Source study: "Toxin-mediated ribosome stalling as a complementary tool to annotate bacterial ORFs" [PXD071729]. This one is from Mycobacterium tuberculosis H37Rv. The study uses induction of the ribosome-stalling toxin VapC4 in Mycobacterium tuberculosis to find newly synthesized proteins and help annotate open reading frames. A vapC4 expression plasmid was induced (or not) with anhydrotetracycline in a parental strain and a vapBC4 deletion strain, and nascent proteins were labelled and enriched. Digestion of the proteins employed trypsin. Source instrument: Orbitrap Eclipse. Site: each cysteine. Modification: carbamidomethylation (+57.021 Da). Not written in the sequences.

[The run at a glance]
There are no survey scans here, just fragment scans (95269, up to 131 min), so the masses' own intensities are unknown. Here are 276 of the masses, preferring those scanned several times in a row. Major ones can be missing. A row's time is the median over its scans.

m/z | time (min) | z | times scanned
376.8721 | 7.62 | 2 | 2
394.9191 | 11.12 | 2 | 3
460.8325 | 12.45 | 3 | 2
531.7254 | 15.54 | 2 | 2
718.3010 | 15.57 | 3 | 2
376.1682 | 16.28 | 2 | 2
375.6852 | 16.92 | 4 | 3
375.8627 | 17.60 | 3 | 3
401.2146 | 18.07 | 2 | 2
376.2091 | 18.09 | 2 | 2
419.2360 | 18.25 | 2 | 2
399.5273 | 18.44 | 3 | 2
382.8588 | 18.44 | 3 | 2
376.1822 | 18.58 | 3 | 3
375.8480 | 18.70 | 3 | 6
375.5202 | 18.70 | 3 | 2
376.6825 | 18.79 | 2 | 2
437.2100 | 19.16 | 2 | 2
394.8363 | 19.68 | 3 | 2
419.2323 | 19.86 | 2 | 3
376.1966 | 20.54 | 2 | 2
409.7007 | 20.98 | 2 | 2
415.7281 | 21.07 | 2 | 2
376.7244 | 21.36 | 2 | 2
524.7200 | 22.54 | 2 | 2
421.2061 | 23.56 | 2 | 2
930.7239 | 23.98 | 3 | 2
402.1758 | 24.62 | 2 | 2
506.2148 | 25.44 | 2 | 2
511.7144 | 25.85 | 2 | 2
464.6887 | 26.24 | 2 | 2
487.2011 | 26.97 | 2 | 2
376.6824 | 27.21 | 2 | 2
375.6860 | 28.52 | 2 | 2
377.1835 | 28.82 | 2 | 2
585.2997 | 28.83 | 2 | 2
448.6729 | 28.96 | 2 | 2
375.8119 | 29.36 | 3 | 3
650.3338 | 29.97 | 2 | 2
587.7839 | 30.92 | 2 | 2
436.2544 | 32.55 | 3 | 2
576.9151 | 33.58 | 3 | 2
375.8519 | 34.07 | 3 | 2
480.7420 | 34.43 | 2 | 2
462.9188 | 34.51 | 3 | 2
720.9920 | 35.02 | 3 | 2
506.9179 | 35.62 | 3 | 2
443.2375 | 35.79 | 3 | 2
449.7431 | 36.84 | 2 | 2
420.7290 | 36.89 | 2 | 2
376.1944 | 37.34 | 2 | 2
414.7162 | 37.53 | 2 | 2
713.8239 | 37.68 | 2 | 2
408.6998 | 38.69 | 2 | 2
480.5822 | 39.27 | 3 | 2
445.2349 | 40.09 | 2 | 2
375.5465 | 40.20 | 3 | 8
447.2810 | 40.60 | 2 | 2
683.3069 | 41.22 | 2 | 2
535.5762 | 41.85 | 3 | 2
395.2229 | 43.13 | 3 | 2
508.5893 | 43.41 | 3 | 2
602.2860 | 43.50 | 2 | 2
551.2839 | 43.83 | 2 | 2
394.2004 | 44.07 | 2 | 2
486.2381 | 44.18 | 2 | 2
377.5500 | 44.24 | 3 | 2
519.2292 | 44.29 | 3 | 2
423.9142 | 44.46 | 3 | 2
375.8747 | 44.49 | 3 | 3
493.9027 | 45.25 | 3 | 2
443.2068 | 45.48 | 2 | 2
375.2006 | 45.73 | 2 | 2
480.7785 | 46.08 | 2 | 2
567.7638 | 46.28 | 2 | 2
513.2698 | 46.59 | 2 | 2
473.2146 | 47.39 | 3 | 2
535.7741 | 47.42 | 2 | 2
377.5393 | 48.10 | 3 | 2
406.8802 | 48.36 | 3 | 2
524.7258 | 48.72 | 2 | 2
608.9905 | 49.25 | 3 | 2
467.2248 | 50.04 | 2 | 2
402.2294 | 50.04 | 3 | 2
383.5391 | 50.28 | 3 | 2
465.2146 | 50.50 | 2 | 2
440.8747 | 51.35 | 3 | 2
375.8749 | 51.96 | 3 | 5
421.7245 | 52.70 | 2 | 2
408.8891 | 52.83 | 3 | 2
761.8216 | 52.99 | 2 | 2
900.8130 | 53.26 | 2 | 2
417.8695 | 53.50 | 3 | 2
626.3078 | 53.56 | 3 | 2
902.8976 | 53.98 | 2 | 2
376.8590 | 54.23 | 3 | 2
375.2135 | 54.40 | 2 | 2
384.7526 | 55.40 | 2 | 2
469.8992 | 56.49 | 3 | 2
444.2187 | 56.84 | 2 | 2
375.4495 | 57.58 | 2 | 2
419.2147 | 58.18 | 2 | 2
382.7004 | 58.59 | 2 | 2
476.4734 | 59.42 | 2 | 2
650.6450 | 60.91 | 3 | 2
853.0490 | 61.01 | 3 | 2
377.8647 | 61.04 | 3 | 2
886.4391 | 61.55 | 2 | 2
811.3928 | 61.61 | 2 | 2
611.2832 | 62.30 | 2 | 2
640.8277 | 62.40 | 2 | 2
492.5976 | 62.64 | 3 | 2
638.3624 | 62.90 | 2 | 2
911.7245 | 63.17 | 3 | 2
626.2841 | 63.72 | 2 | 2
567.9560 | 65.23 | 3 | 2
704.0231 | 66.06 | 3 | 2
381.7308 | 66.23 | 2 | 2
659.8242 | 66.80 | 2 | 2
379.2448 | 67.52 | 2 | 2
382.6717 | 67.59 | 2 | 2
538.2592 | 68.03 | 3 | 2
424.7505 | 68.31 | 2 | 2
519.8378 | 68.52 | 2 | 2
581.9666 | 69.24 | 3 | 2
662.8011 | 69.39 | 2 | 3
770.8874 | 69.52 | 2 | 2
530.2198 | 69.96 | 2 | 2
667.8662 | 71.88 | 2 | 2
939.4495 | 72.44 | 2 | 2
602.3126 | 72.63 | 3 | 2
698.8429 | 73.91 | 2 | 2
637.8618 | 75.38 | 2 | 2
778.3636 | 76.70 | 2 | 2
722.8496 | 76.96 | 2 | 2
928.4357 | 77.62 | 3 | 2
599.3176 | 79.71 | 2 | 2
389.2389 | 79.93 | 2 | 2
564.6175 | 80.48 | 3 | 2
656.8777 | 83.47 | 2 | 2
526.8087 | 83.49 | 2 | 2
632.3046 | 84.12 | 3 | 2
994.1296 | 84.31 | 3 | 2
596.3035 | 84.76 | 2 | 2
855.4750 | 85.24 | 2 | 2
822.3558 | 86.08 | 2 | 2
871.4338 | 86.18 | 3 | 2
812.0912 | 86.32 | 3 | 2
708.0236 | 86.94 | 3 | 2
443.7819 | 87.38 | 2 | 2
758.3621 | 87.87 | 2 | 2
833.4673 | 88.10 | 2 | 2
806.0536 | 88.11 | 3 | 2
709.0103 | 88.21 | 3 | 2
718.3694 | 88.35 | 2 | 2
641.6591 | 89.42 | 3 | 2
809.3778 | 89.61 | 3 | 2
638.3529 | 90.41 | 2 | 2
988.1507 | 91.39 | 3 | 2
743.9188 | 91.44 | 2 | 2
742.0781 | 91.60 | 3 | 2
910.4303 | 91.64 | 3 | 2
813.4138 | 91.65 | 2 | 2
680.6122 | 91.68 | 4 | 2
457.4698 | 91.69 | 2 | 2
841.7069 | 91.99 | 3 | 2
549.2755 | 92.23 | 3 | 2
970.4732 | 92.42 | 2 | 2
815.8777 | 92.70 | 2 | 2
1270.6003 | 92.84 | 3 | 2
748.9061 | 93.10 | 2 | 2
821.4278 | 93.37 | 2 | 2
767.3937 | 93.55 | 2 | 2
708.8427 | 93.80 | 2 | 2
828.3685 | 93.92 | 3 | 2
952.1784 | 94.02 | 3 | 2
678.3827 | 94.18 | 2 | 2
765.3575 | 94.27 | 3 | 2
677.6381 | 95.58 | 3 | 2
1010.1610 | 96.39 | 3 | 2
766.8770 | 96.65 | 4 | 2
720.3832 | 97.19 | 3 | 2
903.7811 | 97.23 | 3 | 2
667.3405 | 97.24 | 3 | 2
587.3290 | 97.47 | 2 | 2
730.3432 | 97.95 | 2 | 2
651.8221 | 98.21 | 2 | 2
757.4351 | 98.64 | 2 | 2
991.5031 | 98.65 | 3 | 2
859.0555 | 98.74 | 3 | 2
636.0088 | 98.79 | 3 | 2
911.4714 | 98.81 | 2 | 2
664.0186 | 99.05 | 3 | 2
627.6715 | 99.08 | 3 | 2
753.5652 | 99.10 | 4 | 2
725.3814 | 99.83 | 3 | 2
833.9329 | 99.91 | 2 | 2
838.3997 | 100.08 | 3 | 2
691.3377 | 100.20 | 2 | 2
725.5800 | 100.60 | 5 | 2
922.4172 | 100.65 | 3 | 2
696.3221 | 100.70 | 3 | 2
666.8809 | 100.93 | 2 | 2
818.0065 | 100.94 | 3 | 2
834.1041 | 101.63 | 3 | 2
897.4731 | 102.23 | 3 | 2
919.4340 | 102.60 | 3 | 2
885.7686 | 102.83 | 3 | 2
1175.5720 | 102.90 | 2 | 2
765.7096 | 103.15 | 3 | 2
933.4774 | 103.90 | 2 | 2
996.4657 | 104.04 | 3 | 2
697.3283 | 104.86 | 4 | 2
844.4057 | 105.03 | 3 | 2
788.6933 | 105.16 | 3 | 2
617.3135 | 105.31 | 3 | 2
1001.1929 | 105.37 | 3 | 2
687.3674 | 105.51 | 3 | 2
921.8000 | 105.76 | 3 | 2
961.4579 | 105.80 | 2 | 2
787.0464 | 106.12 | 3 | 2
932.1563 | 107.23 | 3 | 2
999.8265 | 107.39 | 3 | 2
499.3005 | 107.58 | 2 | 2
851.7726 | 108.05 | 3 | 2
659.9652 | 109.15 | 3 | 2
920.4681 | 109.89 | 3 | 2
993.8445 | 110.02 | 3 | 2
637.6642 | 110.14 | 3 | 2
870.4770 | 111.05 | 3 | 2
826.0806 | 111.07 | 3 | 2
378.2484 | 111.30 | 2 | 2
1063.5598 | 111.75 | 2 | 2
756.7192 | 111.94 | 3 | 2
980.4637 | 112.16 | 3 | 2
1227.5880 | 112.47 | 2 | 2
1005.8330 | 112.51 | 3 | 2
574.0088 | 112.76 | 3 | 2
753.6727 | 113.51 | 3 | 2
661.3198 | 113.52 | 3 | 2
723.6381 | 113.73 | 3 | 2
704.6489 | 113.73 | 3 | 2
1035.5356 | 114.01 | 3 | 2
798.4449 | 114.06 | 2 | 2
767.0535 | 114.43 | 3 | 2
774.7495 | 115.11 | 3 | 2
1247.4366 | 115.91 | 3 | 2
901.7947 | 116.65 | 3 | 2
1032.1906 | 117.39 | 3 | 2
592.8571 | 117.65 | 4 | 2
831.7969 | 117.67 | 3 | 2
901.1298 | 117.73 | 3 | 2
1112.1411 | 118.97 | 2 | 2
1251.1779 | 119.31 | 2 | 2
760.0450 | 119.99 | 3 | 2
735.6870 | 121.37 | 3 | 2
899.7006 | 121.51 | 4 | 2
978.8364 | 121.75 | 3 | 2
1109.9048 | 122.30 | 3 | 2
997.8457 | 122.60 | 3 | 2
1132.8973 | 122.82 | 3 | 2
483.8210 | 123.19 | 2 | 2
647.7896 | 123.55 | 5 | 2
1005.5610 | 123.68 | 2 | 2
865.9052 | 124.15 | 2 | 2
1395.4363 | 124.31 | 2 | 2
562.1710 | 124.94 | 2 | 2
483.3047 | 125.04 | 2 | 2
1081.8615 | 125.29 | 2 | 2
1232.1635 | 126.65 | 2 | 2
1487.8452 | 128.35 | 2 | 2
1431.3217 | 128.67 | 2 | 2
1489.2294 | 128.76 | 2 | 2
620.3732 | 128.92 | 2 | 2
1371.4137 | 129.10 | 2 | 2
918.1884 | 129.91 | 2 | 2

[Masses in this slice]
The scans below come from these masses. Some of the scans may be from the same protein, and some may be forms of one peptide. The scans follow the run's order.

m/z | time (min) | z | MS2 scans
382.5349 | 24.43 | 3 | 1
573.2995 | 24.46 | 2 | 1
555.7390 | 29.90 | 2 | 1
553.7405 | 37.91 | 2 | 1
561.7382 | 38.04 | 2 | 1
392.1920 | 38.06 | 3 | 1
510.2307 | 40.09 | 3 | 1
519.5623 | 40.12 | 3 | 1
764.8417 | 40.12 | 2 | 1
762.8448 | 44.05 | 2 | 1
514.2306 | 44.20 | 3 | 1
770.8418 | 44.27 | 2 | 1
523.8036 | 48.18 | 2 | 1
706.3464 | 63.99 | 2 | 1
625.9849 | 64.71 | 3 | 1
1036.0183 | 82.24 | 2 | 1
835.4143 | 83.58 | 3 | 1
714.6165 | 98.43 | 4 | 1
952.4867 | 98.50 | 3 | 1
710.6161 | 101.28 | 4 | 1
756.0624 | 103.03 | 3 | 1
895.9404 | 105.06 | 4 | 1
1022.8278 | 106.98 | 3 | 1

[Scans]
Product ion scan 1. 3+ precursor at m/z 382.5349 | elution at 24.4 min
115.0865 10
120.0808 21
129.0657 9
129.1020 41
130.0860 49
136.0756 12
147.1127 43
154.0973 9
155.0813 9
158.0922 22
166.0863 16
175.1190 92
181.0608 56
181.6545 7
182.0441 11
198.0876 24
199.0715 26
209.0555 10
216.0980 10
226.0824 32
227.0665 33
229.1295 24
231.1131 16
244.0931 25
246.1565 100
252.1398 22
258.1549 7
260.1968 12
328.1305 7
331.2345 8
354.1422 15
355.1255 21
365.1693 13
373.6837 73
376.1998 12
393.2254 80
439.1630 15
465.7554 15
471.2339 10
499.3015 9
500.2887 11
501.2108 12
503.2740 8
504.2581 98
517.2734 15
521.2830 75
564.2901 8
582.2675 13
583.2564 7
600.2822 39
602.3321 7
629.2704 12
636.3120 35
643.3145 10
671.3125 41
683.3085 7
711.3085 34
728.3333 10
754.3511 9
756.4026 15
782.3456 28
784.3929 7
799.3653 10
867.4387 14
Fragment matches:
129.1020 → y1-H2O
130.0860 → y1-NH3
147.1127 → y1
198.0876 → b2-H2O
199.0715 → b2-NH3
216.0980 → b2
260.1968 → y2
331.2345 → y3
465.7554 → y8^2
Leading candidate: SQNRAEEAIK (90%)
From: Probable beta-ketoacyl CoA thiolase FadA3 (fadA3, O53422)

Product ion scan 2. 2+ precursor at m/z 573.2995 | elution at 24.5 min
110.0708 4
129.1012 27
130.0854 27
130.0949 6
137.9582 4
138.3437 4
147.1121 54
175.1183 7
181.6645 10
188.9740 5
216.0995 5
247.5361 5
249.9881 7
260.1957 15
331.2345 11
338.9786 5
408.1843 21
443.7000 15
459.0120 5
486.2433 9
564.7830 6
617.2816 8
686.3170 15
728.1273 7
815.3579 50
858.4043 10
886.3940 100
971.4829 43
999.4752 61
The same neutral mass as scan 1, at another charge and at about the same time. Recurring here: that scan's b2, y1, y2 and y3.
Fragment matches:
129.1012 → y1-H2O
130.0854 → y1-NH3
147.1121 → y1
216.0995 → b2
260.1957 → y2
331.2345 → y3
408.1843 → b7^2
443.7000 → b8^2
486.2433 → b4
564.7830 → precursor-NH3^2
686.3170 → b6
815.3579 → b7
858.4043 → a8
886.3940 → b8
971.4829 → a9
999.4752 → b9
Leading candidate: SQNRAEEAIK (99%)
From: Probable beta-ketoacyl CoA thiolase FadA3 (fadA3, O53422)

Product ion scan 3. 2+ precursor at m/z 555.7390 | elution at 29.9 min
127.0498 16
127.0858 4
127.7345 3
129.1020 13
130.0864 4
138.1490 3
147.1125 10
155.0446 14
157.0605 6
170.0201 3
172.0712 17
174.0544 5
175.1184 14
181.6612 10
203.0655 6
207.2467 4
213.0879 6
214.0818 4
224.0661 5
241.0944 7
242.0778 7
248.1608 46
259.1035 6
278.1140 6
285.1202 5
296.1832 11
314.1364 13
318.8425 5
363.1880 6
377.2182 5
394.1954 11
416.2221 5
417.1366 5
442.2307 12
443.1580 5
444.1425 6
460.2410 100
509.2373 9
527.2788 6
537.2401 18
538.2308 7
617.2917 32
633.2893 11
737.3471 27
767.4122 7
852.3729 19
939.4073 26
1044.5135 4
Fragment matches:
129.1020 → y1-H2O
130.0864 → y1-NH3
147.1125 → y1
155.0446 → b2-NH3
172.0712 → b2
203.0655 → int SD
213.0879 → int PD
241.0944 → b3-H2O
242.0778 → b3-NH3
248.1608 → y2
259.1035 → b3
278.1140 → int SW[+3.9949]
314.1364 → int PDT
363.1880 → y3
442.2307 → y4-H2O
460.2410 → y4
633.2893 → y5-NH3
737.3471 → y6
852.3729 → y7
939.4073 → y8
Leading candidate: GNSDSW[+3.9949]PDTK (90%)
From: Probable beta-ketoacyl CoA thiolase FadA3 (fadA3, O53422)

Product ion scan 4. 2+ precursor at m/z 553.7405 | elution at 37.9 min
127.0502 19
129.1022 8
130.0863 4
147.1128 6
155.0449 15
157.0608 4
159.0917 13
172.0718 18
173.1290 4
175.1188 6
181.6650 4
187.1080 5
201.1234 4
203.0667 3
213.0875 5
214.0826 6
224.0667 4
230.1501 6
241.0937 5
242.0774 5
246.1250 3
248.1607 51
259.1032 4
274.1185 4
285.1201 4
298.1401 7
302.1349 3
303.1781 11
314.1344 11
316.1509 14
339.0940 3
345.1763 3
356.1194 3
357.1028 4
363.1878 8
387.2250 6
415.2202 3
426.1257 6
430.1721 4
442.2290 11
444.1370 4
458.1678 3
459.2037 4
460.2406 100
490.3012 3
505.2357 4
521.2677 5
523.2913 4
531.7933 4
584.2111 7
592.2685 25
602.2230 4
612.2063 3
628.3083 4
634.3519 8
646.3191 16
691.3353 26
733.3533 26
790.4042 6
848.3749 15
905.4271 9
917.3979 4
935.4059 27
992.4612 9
Against scan 3, the neutral mass is about 4.00 Da lighter. Recurring here: scan 3's b2, b3, y1, y2, y3 and y4. Moved by the same mass: that scan's y6 to 733.3533, y7 to 848.3749, y8 to 935.4059.
Fragment matches:
129.1022 → y1-H2O
130.0863 → y1-NH3
147.1128 → y1
155.0449 → b2-NH3
159.0917 → immonium W
172.0718 → b2
203.0667 → int SD
213.0875 → int PD
230.1501 → y2-H2O
241.0937 → b3-H2O
242.0774 → b3-NH3
246.1250 → int SW-CO
248.1607 → y2
259.1032 → b3
274.1185 → int SW
314.1344 → int PDT
345.1763 → y3-H2O
356.1194 → b4-H2O
357.1028 → b4-NH3
363.1878 → y3
442.2290 → y4-H2O
444.1370 → b5-NH3
459.2037 → y8-H2O^2
460.2406 → y4
628.3083 → y5-H2O
646.3191 → y5
733.3533 → y6
848.3749 → y7
917.3979 → y8-H2O
935.4059 → y8
Leading candidate: GNSDSWPDTK (99%)
From: Probable beta-ketoacyl CoA thiolase FadA3 (fadA3, O53422)
Likely interfering peptide: LSDVVSSDGAR [z=2] - y1 175.1188, b2 201.1234, y3 303.1781, b3 316.1509, b4 415.2202, y5 505.2357, y6 592.2685, y7 691.3353, y8 790.4042, y9 905.4271, y10 992.4612

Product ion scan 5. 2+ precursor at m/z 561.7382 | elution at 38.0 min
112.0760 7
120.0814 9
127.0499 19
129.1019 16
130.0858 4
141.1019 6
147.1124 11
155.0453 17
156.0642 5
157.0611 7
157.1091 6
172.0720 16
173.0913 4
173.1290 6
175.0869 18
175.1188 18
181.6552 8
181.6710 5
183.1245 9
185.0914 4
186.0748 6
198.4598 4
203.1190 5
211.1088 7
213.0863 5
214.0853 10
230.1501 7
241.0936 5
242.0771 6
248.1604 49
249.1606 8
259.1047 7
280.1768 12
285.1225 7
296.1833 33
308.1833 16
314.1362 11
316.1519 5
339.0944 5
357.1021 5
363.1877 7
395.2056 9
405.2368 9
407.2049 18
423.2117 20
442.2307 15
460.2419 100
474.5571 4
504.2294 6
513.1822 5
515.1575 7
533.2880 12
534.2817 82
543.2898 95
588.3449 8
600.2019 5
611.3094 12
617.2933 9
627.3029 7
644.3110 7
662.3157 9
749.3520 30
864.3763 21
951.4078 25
Relative to scan 4, this peptide measures about 16.00 Da heavier. Recurring here: that scan's b2, b3, y1, y2, y3 and y4. Shifted by that mass: scan 4's y5 to 662.3157, y6 to 749.3520, y7 to 864.3763, y8 to 951.4078.
Fragment matches:
129.1019 → y1-H2O
130.0858 → y1-NH3
147.1124 → y1
155.0453 → b2-NH3
172.0720 → b2
230.1501 → y2-H2O
241.0936 → b3-H2O
242.0771 → b3-NH3
248.1604 → y2
259.1047 → b3
314.1362 → int PDT
357.1021 → b4-NH3
363.1877 → y3
442.2307 → y4-H2O
460.2419 → y4
644.3110 → y5-H2O
662.3157 → y5
749.3520 → y6
864.3763 → y7
951.4078 → y8
Leading candidate: GNSDSW[+15.9949]PDTK (90%)
From: Probable beta-ketoacyl CoA thiolase FadA3 (fadA3, O53422)

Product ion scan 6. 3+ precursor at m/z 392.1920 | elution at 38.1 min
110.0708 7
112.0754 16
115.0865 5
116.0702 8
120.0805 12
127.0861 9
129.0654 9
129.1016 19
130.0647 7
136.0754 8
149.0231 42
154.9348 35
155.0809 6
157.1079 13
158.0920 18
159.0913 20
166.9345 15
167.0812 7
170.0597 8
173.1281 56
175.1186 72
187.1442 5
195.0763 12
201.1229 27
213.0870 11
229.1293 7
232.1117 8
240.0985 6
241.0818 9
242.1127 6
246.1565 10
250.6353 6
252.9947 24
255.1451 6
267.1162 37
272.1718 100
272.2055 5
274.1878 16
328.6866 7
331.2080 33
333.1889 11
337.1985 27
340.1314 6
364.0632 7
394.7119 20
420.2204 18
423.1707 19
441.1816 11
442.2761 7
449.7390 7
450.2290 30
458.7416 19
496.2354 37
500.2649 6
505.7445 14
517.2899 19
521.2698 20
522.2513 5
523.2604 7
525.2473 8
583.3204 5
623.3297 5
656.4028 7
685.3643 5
Fragment matches:
157.1079 → y1-H2O
158.0920 → y1-NH3
159.0913 → immonium W
175.1186 → y1
241.0818 → b2-H2O
250.6353 → y4-NH3^2
274.1878 → y2
328.6866 → y5-NH3^2
331.2080 → y3
337.1985 → y5^2
394.7119 → y6^2
449.7390 → y7-H2O^2
450.2290 → y7-NH3^2
458.7416 → y7^2
500.2649 → y4-NH3
517.2899 → y4
523.2604 → y8^2
Leading candidate: EEQDRWGVR (99%)
From: Probable beta-ketoacyl CoA thiolase FadA3 (fadA3, O53422)

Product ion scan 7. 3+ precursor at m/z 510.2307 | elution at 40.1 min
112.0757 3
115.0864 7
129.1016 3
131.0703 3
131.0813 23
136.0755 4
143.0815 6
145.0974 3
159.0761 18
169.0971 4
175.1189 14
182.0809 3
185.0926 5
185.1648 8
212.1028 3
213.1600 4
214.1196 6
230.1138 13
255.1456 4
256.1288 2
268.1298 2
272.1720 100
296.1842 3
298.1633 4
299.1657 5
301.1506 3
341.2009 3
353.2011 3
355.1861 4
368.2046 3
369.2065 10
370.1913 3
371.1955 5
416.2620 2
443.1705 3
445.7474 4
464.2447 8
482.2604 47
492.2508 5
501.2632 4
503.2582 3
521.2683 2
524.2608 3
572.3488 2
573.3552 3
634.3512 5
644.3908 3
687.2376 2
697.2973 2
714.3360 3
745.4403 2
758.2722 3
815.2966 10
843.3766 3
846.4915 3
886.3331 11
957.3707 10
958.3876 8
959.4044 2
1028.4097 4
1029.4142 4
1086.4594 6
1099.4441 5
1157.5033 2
Fragment matches:
115.0864 → int AA-CO
131.0813 → a2
143.0815 → int AA
159.0761 → b2
175.1189 → y1
212.1028 → b3-H2O
214.1196 → int AAA
230.1138 → b3
255.1456 → y2-NH3
272.1720 → y2
301.1506 → b4
443.1705 → int W[+3.9949]HD
524.2608 → y4
714.3360 → y5
843.3766 → y6
1086.4594 → y9
1157.5033 → y10
Leading candidate: SAAAAAGADEW[+3.9949]HDPR (90%)
From: Probable beta-ketoacyl CoA thiolase FadA3 (fadA3, O53422)

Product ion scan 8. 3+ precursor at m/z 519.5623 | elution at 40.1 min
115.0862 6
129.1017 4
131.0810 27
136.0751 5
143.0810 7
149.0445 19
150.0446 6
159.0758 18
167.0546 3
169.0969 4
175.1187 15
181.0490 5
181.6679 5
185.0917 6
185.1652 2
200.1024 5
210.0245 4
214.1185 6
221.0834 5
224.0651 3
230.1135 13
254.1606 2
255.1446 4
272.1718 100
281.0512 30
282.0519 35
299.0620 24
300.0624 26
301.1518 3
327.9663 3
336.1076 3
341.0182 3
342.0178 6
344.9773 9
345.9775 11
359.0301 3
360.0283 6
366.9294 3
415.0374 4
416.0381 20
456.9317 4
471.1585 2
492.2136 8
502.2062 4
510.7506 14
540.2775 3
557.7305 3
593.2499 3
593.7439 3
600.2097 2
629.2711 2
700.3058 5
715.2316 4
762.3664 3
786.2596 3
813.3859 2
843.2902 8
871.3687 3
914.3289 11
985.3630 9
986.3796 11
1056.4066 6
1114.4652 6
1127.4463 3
Relative to scan 7, this peptide measures about 27.99 Da heavier. Recurring here: scan 7's b2, b3, b4, y1 and y2. Shifted by that mass: scan 7's y6 to 871.3687.
Fragment matches:
131.0810 → a2
159.0758 → b2
175.1187 → y1
200.1024 → int AAG
214.1185 → int AAA
230.1135 → b3
254.1606 → y2-H2O
255.1446 → y2-NH3
272.1718 → y2
301.1518 → b4
471.1585 → int W[+31.9898]HD
557.7305 → y9^2
593.2499 → y10^2
871.3687 → y6
Leading candidate: SAAAAAGADEW[+31.9898]HDPR (85%)
From: Probable beta-ketoacyl CoA thiolase FadA3 (fadA3, O53422)

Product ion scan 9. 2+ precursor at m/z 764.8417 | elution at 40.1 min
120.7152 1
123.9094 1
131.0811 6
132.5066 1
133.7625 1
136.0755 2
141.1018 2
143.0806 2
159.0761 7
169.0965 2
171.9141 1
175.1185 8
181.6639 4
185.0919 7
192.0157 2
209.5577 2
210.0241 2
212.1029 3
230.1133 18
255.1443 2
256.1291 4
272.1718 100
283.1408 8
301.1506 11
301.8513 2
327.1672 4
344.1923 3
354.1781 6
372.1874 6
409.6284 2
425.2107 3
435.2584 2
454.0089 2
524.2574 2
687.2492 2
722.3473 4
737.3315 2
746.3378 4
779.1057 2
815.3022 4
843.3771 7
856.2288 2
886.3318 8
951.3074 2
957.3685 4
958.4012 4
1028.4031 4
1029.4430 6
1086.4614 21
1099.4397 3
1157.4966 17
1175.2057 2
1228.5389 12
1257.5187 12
Same neutral mass as scan 7, at another charge and at about the same time. Recurring here: scan 7's b3, b4, y1, y2, y4, y6, y9 and y10.
Fragment matches:
131.0811 → a2
143.0806 → int AA
159.0761 → b2
175.1185 → y1
212.1029 → b3-H2O
230.1133 → b3
255.1443 → y2-NH3
272.1718 → y2
283.1408 → b4-H2O
301.1506 → b4
344.1923 → a5
354.1781 → b5-H2O
372.1874 → b5
425.2107 → b6-H2O
524.2574 → y4
843.3771 → y6
958.4012 → y7
1029.4430 → y8
1086.4614 → y9
1157.4966 → y10
1228.5389 → y11
1257.5187 → b13
Leading candidate: SAAAAAGADEW[+3.9949]HDPR (90%)
From: Probable beta-ketoacyl CoA thiolase FadA3 (fadA3, O53422)

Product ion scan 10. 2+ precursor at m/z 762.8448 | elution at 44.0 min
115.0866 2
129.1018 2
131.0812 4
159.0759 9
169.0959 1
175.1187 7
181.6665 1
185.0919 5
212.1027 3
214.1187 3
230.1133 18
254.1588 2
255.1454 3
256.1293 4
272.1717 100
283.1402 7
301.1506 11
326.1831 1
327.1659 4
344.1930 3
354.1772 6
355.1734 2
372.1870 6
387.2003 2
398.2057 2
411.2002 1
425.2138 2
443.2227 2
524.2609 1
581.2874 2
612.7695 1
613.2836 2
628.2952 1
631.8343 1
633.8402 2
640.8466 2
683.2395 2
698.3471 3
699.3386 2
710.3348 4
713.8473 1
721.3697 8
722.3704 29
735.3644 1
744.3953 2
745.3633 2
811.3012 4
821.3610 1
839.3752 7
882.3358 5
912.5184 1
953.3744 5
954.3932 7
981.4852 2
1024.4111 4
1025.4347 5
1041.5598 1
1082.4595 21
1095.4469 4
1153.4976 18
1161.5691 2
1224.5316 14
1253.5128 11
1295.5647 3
Relative to scan 9, the neutral mass is about 3.99 Da lighter. The peaks in common include scan 9's b2, b3, b4, b5, y1, y2 and y4. Shifted by that mass: scan 9's b13 to 1253.5128, y6 to 839.3752, y7 to 954.3932, y8 to 1025.4347, y9 to 1082.4595.
Fragment matches:
131.0812 → a2
159.0759 → b2
175.1187 → y1
212.1027 → b3-H2O
214.1187 → int AAA
230.1133 → b3
254.1588 → y2-H2O
255.1454 → y2-NH3
272.1717 → y2
283.1402 → b4-H2O
301.1506 → b4
344.1930 → a5
354.1772 → b5-H2O
372.1870 → b5
387.2003 → y3
425.2138 → b6-H2O
443.2227 → b6
524.2609 → y4
612.7695 → y11^2
710.3348 → y5
821.3610 → y6-H2O
839.3752 → y6
954.3932 → y7
1025.4347 → y8
1082.4595 → y9
1153.4976 → y10
1224.5316 → y11
1253.5128 → b13
1295.5647 → y12
Leading candidate: SAAAAAGADEWHDPR (99%)
From: Probable beta-ketoacyl CoA thiolase FadA3 (fadA3, O53422)

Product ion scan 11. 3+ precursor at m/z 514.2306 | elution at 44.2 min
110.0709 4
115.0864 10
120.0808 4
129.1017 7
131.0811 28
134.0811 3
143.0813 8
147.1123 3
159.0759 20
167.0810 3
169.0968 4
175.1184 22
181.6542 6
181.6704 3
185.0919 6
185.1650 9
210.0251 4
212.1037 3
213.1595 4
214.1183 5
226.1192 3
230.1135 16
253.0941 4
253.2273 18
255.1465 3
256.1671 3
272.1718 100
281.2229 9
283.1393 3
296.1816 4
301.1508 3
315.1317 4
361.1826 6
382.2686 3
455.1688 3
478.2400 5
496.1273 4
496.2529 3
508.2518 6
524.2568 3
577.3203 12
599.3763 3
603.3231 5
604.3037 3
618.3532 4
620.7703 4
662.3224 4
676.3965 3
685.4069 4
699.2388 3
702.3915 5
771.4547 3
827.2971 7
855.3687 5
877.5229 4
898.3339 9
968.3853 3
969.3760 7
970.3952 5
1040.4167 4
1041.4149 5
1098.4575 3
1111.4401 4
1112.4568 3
Against scan 10, this peptide measures about 15.99 Da heavier. Shared peaks include scan 10's b2, b3, b4, y1, y2 and y4. Shifted by that mass, divided by the ion's charge: that scan's y6 to 855.3687, y7 to 970.3952, y9 to 1098.4575, y11^2 to 620.7703.
Fragment matches:
110.0709 → immonium H
115.0864 → int AA-CO
131.0811 → a2
143.0813 → int AA
159.0759 → b2
175.1184 → y1
212.1037 → b3-H2O
214.1183 → int AAA
230.1135 → b3
253.0941 → int HD
255.1465 → y2-NH3
272.1718 → y2
283.1393 → b4-H2O
301.1508 → b4
315.1317 → int AGAD
455.1688 → int W[+15.9949]HD
524.2568 → y4
620.7703 → y11^2
855.3687 → y6
970.3952 → y7
1098.4575 → y9
Leading candidate: SAAAAAGADEW[+15.9949]HDPR (75%)
From: Probable beta-ketoacyl CoA thiolase FadA3 (fadA3, O53422), if the peptide is right

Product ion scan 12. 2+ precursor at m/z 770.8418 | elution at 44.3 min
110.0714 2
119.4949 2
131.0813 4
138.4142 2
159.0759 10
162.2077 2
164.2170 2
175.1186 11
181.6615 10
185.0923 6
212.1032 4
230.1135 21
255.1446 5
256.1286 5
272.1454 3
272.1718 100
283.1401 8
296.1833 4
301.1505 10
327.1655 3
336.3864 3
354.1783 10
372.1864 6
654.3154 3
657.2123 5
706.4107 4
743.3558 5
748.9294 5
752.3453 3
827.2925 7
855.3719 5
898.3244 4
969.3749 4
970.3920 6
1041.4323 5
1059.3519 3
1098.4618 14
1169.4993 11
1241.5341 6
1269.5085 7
Against scan 10, the neutral mass is about 15.99 Da heavier. Recurring here: scan 10's b2, b3, b4, b5, y1 and y2. Moved by the same mass: scan 10's b13 to 1269.5085, y6 to 855.3719, y7 to 970.3920, y8 to 1041.4323, y9 to 1098.4618.
Fragment matches:
110.0714 → immonium H
131.0813 → a2
159.0759 → b2
175.1186 → y1
212.1032 → b3-H2O
230.1135 → b3
255.1446 → y2-NH3
272.1718 → y2
283.1401 → b4-H2O
301.1505 → b4
354.1783 → b5-H2O
372.1864 → b5
855.3719 → y6
970.3920 → y7
1041.4323 → y8
1098.4618 → y9
1169.4993 → y10
1269.5085 → b13
Leading candidate: SAAAAAGADEW[+15.9949]HDPR (65%)
From: Probable beta-ketoacyl CoA thiolase FadA3 (fadA3, O53422), if the peptide is right

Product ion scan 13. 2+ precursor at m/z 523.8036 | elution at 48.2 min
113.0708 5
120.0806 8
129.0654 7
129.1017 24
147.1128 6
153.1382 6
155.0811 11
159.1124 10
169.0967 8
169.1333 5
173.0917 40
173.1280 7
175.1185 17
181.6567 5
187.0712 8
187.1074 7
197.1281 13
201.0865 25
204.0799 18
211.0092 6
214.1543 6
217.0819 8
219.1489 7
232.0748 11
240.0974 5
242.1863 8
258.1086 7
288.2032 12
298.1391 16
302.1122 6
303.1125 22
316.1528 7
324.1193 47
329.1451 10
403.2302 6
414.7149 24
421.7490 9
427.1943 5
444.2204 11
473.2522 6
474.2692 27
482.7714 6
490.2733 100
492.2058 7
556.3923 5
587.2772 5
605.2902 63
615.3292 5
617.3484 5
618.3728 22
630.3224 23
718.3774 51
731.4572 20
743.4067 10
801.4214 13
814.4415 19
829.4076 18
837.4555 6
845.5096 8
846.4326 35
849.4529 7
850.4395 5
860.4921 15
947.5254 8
Fragment matches:
120.0806 → immonium F
159.1124 → a2
169.0967 → b2-H2O
175.1185 → y1
187.1074 → b2
298.1391 → b3-H2O
316.1528 → b3
421.7490 → y7-H2O^2
473.2522 → y4-NH3
474.2692 → y8^2
490.2733 → y4
618.3728 → y5
731.4572 → y6
860.4921 → y7
947.5254 → y8
Leading candidate: VSELKPAFR (99%)
From: Probable beta-ketoacyl CoA thiolase FadA3 (fadA3, O53422)

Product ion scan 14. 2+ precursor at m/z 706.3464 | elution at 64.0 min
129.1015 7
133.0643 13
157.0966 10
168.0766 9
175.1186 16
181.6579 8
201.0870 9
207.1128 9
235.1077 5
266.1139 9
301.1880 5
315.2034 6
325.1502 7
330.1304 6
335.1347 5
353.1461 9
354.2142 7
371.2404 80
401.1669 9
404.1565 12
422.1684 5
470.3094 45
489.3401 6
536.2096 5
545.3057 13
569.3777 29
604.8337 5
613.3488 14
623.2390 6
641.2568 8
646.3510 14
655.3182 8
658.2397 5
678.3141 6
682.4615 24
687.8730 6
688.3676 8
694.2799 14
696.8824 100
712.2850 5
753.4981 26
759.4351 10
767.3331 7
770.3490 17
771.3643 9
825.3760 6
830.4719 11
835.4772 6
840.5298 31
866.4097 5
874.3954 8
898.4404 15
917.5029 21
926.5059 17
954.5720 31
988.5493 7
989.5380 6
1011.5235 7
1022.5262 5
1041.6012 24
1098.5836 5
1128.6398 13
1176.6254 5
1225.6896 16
Fragment matches:
175.1186 → y1
201.0870 → b2
330.1304 → b3
401.1669 → b4
655.3182 → y5
770.3490 → y6
898.4404 → y7
1011.5235 → y8
Leading candidate: AEEAIKN[+0.9840]GFFER (90%)
From: Probable beta-ketoacyl CoA thiolase FadA3 (fadA3, O53422)

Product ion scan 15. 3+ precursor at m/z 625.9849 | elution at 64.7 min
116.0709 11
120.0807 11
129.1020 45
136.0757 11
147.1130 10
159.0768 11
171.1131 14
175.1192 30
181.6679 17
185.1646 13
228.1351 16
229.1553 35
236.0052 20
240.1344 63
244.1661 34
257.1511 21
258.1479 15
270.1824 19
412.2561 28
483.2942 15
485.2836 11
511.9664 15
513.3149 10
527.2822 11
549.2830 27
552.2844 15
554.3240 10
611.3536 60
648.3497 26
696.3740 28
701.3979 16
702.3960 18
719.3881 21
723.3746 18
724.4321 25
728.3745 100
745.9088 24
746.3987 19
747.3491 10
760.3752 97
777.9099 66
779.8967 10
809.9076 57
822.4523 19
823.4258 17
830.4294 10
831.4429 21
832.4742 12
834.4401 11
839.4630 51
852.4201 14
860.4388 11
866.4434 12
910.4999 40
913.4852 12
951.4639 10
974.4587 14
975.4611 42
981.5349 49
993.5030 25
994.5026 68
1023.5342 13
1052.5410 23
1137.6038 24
Fragment matches:
175.1192 → y1
240.1344 → b3-H2O
258.1479 → b3
270.1824 → int LVG
412.2561 → int LAVQ
485.2836 → y4-CH4SO
549.2830 → y4
648.3497 → y5
719.3881 → y6
728.3745 → b14^2
760.3752 → y13^2
777.9099 → y14-CH4SO^2
809.9076 → y14^2
832.4742 → y7
866.4434 → y15^2
Leading candidate: GSLVGM[+15.9949]RPDDLAVQM[+15.9949]VR (99%)
From: Probable beta-ketoacyl CoA thiolase FadA3 (fadA3, O53422)

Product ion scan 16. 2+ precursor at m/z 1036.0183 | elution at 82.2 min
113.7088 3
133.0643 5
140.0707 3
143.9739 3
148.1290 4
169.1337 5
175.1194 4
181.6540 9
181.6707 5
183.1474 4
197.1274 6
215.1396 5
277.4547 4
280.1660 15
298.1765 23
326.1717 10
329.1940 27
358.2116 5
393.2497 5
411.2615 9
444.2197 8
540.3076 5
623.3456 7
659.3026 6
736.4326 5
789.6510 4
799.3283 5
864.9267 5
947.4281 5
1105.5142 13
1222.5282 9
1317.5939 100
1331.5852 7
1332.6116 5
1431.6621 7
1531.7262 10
Fragment matches:
169.1337 → int PV-CO
175.1194 → y1
197.1274 → int PV
215.1396 → a2
280.1660 → int TPV-H2O
298.1765 → int TPV
326.1717 → b3-H2O
329.1940 → y3
411.2615 → int ITPV
444.2197 → y4
540.3076 → b5
623.3456 → b6-H2O
659.3026 → y13^2
736.4326 → b7-H2O
1105.5142 → y11
1317.5939 → y13
1531.7262 → y15
Leading candidate: EITPVTLPDGTTVSTDDGPR (90%)
From: Probable beta-ketoacyl CoA thiolase FadA3 (fadA3, O53422)

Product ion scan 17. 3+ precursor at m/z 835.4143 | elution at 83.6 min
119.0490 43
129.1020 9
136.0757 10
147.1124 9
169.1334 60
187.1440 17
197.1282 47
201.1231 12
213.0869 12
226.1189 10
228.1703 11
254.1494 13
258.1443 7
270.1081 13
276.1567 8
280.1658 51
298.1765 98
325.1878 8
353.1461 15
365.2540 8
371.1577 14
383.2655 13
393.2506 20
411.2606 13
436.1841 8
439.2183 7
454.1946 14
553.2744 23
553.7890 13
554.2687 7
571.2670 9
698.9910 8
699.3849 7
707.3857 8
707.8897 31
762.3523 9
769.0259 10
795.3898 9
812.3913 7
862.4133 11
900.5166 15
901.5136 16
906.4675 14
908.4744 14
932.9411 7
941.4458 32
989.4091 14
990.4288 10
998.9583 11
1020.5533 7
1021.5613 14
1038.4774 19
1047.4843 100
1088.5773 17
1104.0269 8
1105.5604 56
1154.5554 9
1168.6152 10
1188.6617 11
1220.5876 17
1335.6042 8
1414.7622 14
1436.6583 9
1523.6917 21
Fragment matches:
129.1020 → y1-H2O
136.0757 → immonium Y
147.1124 → y1
169.1334 → a2
197.1282 → b2
201.1231 → int VT
213.0869 → int PD
258.1443 → y2-H2O
270.1081 → int PDG
276.1567 → y2
280.1658 → b3-H2O
298.1765 → b3
371.1577 → int PDGT
383.2655 → a4
393.2506 → b4-H2O
411.2606 → b4
439.2183 → y3
762.3523 → y14^2
795.3898 → y7
862.4133 → y16^2
932.9411 → y18-NH3^2
941.4458 → y18^2
998.9583 → y19^2
1038.4774 → y20-H2O^2
1047.4843 → y20^2
1104.0269 → y21^2
1105.5604 → y10
1154.5554 → y22^2
1220.5876 → y11
1335.6042 → y12
1436.6583 → y13
1523.6917 → y14
Leading candidate: PVTLPDGTTVSTDDGPRPGTTYEK (99%)
From: Probable beta-ketoacyl CoA thiolase FadA3 (fadA3, O53422)

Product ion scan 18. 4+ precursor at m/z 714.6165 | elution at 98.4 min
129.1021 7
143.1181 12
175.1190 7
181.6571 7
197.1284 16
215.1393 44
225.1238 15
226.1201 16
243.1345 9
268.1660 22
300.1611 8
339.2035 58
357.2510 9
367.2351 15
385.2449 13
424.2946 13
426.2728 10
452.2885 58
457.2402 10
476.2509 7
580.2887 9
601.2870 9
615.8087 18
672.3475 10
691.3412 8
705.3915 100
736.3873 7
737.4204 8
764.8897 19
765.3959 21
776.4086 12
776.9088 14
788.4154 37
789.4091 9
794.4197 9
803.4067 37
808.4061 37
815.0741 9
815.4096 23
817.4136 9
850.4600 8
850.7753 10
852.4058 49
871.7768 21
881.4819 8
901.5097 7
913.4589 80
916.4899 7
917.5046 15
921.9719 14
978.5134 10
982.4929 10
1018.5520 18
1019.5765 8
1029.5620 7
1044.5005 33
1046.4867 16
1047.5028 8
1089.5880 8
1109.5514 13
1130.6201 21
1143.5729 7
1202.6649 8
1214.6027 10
Fragment matches:
175.1190 → y1
215.1393 → a2
225.1238 → b2-H2O
243.1345 → b2
580.2887 → y11^2
615.8087 → y12^2
672.3475 → y13^2
764.8897 → y16^2
765.3959 → y16^2+i
776.4086 → y17-CH4SO^2
776.9088 → y17-CH4SO^2+i
808.4061 → y17^2
815.0741 → y24^3
815.4096 → y24^3+i
852.4058 → y8
871.7768 → y26^3
913.4589 → y19-NH3^2
921.9719 → y19^2
978.5134 → y20^2
982.4929 → y10-CH4SO
1046.4867 → y10
1109.5514 → b10-H2O
Leading candidate: ELGIDEDKLNISGGAIALGHPFGM[+15.9949]TGAR (99%)
From: Probable beta-ketoacyl CoA thiolase FadA3 (fadA3, O53422)
Likely interfering peptide: ITAVMPFYPYAR [z=2] - b4 385.2449, y8 1044.5005, y9 1143.5729, y10 1214.6027

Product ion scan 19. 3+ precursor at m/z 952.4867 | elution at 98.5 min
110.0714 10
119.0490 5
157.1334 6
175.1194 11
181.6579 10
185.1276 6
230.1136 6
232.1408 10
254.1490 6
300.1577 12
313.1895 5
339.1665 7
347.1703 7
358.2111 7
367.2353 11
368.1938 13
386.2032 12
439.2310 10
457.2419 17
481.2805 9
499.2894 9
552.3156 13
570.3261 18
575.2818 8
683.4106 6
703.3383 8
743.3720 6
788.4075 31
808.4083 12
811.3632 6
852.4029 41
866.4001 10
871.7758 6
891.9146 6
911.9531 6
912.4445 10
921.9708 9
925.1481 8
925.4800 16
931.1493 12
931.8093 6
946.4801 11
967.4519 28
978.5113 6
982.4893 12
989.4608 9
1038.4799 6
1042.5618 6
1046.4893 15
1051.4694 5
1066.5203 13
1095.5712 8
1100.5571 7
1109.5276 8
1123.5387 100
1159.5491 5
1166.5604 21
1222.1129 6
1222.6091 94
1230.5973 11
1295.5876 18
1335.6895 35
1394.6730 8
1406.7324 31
The same neutral mass as scan 18, in a different charge state and at about the same time. The peaks in common include scan 18's y1, y8, y10, y17^2, y19^2, y20^2 and y26^3.
Fragment matches:
110.0714 → immonium H
175.1194 → y1
230.1136 → int TGA
300.1577 → b3
313.1895 → int GAIA
788.4075 → y8-CH4SO
808.4083 → y17^2
852.4029 → y8
871.7758 → y26^3
921.9708 → y19^2
925.4800 → b19-NH3^2
931.1493 → precursor-CH4SO^3
946.4801 → precursor-H2O^3
978.5113 → y20^2
982.4893 → y10-CH4SO
989.4608 → y9
1042.5618 → y21^2
1046.4893 → y10
1095.5712 → y11-CH4SO
1222.1129 → y24^2
1230.5973 → y12
Leading candidate: ELGIDEDKLNISGGAIALGHPFGM[+15.9949]TGAR (90%)
From: Probable beta-ketoacyl CoA thiolase FadA3 (fadA3, O53422)
Likely interfering peptide: IAGGSLAIVGVTYQLDDGR [z=2] - b2 185.1276, y2 232.1408, y3 347.1703, b5 386.2032, b6 499.2894, b7 570.3261, y5 575.2818, b8 683.4106, y6 703.3383, y7 866.4001, y8 967.4519, y9 1066.5203, y10 1123.5387, y11 1222.6091, y12 1335.6895, y13 1406.7324

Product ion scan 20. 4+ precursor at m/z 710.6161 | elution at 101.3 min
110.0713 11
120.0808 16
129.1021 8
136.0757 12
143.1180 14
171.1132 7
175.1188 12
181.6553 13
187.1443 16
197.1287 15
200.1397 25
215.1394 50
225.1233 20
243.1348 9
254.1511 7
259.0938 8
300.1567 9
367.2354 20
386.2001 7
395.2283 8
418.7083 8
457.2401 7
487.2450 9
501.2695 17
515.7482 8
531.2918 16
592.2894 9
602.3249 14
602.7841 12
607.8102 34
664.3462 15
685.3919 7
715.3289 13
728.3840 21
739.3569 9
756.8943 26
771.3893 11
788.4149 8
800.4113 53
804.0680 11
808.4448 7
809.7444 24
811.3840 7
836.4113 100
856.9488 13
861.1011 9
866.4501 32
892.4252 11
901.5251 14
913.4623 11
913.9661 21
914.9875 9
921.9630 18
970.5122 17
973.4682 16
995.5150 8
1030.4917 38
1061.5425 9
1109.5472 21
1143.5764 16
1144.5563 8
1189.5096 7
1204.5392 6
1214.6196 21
Relative to scan 18, the neutral mass is about 16.00 Da lighter. Shared peaks include that scan's b2 and y1. Shifted by that mass, divided by the ion's charge: scan 18's y8 to 836.4113, y10 to 1030.4917, y12^2 to 607.8102, y17^2 to 800.4113, y19^2 to 913.9661.
Fragment matches:
110.0713 → immonium H
120.0808 → immonium F
143.1180 → int LG-CO
171.1132 → int LG
175.1188 → y1
215.1394 → a2
225.1233 → b2-H2O
243.1348 → b2
300.1567 → b3
395.2283 → b4-H2O
418.7083 → y8^2
487.2450 → y9^2
515.7482 → y10^2
592.2894 → y6
607.8102 → y12^2
664.3462 → b12^2
728.3840 → y15^2
739.3569 → y7
756.8943 → b15^2
771.3893 → y23^3
800.4113 → y17^2
809.7444 → y24^3
836.4113 → y8
856.9488 → y18^2
866.4501 → y26^3
913.9661 → y19^2
970.5122 → y20^2
973.4682 → y9
995.5150 → b9-H2O
1030.4917 → y10
1109.5472 → b10-H2O
1143.5764 → y11
1214.6196 → y12
Leading candidate: ELGIDEDKLNISGGAIALGHPFGMTGAR (99%)
From: Probable beta-ketoacyl CoA thiolase FadA3 (fadA3, O53422)

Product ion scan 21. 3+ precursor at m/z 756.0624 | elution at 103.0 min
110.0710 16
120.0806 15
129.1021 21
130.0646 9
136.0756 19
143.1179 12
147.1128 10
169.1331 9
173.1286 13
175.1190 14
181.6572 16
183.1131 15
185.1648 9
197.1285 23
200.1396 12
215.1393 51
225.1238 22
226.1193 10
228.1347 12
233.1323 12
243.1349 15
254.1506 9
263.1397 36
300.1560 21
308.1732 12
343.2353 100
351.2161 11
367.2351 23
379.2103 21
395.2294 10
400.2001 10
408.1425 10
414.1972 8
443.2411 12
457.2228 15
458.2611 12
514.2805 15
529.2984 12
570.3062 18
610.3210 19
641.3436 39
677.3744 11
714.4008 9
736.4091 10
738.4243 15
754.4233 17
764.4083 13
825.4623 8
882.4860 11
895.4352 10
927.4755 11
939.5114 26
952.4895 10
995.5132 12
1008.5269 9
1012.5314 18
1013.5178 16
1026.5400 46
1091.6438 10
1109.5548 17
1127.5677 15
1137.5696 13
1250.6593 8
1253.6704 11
Relative to scan 20, this peptide measures about 573.27 Da lighter. Recurring here: that scan's b2 and b3. Moved by the same mass: that scan's y8 to 263.1397 (y2 here), y9 to 400.2001 (y3 here), y10 to 457.2228 (y4 here), y11 to 570.3062 (y5 here), y12 to 641.3436 (y6 here).
Fragment matches:
110.0710 → immonium H
120.0806 → immonium F
200.1396 → int LN-CO
215.1393 → a2
225.1238 → b2-H2O
228.1347 → int LN
243.1349 → b2
263.1397 → y2
300.1560 → b3
308.1732 → int LGH
379.2103 → int ALGH
395.2294 → b4-H2O
400.2001 → y3
457.2228 → y4
570.3062 → y5
641.3436 → y6
754.4233 → y7
825.4623 → y8
882.4860 → y9
927.4755 → y18^2
939.5114 → y10
995.5132 → b9-H2O
1008.5269 → y11-H2O
1012.5314 → y20^2
1013.5178 → b9
1026.5400 → y11
1109.5548 → b10-H2O
1127.5677 → b10
1253.6704 → y13
Leading candidate: ELGIDEDKLNISGGAIALGHPF (99%)
From: Probable beta-ketoacyl CoA thiolase FadA3 (fadA3, O53422)

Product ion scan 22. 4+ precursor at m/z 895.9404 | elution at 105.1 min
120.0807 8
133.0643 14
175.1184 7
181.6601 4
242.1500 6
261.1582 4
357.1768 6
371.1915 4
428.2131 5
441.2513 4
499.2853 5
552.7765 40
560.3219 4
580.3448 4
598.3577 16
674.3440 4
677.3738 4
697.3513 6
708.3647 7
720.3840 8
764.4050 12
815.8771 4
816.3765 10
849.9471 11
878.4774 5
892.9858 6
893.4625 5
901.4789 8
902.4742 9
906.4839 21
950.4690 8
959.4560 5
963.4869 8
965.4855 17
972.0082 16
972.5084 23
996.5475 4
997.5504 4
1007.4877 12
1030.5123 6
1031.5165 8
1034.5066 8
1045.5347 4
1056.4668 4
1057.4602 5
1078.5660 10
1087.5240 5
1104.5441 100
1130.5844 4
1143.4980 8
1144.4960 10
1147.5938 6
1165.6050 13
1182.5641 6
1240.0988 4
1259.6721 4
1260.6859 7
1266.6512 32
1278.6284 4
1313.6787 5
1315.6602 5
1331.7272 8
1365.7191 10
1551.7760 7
Fragment matches:
120.0807 → immonium F
175.1184 → y1
242.1500 → int QI
357.1768 → int QID
371.1915 → b4
499.2853 → b5
552.7765 → y11^2
580.3448 → b6-H2O
598.3577 → b6
677.3738 → y6
697.3513 → b19^3
764.4050 → y7
849.9471 → b16^2
906.4839 → b17^2
950.4690 → y9
963.4869 → b18-NH3^2
972.0082 → b18^2
972.5084 → b18^2+i
1007.4877 → y10
1045.5347 → b19^2
1087.5240 → y11-NH3
1104.5441 → y11
1182.5641 → b22^2
1278.6284 → b24-H2O^2
Leading candidate: AALDKVPALNPHQIDDLMM[+15.9949]GCGLPGGESGFNIAR (85%)
From: Probable beta-ketoacyl CoA thiolase FadA3 (fadA3, O53422)

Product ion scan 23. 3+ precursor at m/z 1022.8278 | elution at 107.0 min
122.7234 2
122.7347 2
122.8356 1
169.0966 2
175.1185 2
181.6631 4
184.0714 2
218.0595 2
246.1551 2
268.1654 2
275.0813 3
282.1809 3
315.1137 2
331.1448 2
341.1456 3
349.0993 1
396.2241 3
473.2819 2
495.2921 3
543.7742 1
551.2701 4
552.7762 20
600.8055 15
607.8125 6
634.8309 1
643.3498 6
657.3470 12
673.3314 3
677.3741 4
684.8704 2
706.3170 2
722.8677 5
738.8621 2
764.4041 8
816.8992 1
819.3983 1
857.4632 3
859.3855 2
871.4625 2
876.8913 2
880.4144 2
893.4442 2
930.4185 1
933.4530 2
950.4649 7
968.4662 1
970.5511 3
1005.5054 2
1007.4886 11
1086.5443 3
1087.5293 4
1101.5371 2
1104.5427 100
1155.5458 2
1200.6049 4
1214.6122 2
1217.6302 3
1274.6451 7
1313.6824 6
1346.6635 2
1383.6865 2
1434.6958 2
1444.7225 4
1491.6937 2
Compared with scan 22, this peptide measures about 514.27 Da lighter. The peaks in common include scan 22's y1, y6, y7, y9, y10, y11 and y11^2.
Fragment matches:
169.0966 → int PA
175.1185 → y1
218.0595 → int GC
246.1551 → y2
268.1654 → b3
275.0813 → int GCG
282.1809 → int PAL
331.1448 → int CGL
341.1456 → int PGGE
349.0993 → int MGC
396.2241 → int PALN
473.2819 → y4
495.2921 → b5
543.7742 → y11-H2O^2
552.7762 → y11^2
600.8055 → b11^2
657.3470 → b12^2
677.3741 → y6
706.3170 → int PHQIDD
722.8677 → b13^2
764.4041 → y7
816.8992 → b15^2
857.4632 → b8
893.4442 → y8
933.4530 → y9-NH3
950.4649 → y9
970.5511 → b9
1007.4886 → y10
1086.5443 → y11-H2O
1087.5293 → b21^2
1104.5427 → y11
1200.6049 → b11
1217.6302 → y12
1274.6451 → y13
1313.6824 → b12
1434.6958 → y14
1444.7225 → b13
1491.6937 → y15
Leading candidate: VPALNPHQIDDLMMGCGLPGGESGFNIAR (99%)
From: Probable beta-ketoacyl CoA thiolase FadA3 (fadA3, O53422)

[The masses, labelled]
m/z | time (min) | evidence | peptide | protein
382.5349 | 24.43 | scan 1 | SQNRAEEAIK | fadA3
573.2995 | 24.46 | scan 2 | SQNRAEEAIK | fadA3
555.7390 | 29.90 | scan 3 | GNSDSW[+3.9949]PDTK | fadA3
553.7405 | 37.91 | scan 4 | GNSDSWPDTK | fadA3
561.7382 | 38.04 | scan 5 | GNSDSW[+15.9949]PDTK | fadA3
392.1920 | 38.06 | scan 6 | EEQDRWGVR | fadA3
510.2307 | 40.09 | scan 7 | SAAAAAGADEW[+3.9949]HDPR | fadA3
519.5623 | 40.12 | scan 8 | SAAAAAGADEW[+31.9898]HDPR | fadA3
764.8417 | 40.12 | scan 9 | SAAAAAGADEW[+3.9949]HDPR | fadA3
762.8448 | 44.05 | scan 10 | SAAAAAGADEWHDPR | fadA3
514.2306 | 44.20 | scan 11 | SAAAAAGADEW[+15.9949]HDPR (uncertain) | fadA3, if the peptide is right
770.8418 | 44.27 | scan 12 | SAAAAAGADEW[+15.9949]HDPR (uncertain) | fadA3, if the peptide is right
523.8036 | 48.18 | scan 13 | VSELKPAFR | fadA3
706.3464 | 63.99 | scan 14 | AEEAIKN[+0.9840]GFFER | fadA3
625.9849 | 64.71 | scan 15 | GSLVGM[+15.9949]RPDDLAVQM[+15.9949]VR | fadA3
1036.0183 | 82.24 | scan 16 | EITPVTLPDGTTVSTDDGPR | fadA3
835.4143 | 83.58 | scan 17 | PVTLPDGTTVSTDDGPRPGTTYEK | fadA3
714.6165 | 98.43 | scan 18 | ELGIDEDKLNISGGAIALGHPFGM[+15.9949]TGAR | fadA3
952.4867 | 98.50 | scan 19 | ELGIDEDKLNISGGAIALGHPFGM[+15.9949]TGAR | fadA3
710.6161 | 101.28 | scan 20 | ELGIDEDKLNISGGAIALGHPFGMTGAR | fadA3
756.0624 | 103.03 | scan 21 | ELGIDEDKLNISGGAIALGHPF | fadA3
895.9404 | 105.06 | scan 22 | AALDKVPALNPHQIDDLMM[+15.9949]GCGLPGGESGFNIAR | fadA3
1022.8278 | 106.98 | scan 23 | VPALNPHQIDDLMMGCGLPGGESGFNIAR | fadA3

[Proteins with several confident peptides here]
- Scans 1, 2, 3, 4, 5, 6, 7, 8, 9, 10, 13, 14, 15, 16, 17, 18, 19, 20, 21, 22 and 23: 13 peptides of Probable beta-ketoacyl CoA thiolase FadA3 (fadA3, O53422). These scans cover residues 20-70, 126-135, 146-160, 188-248 and 341-368 of its 405 residues. Scans 11 and 12 may belong here too.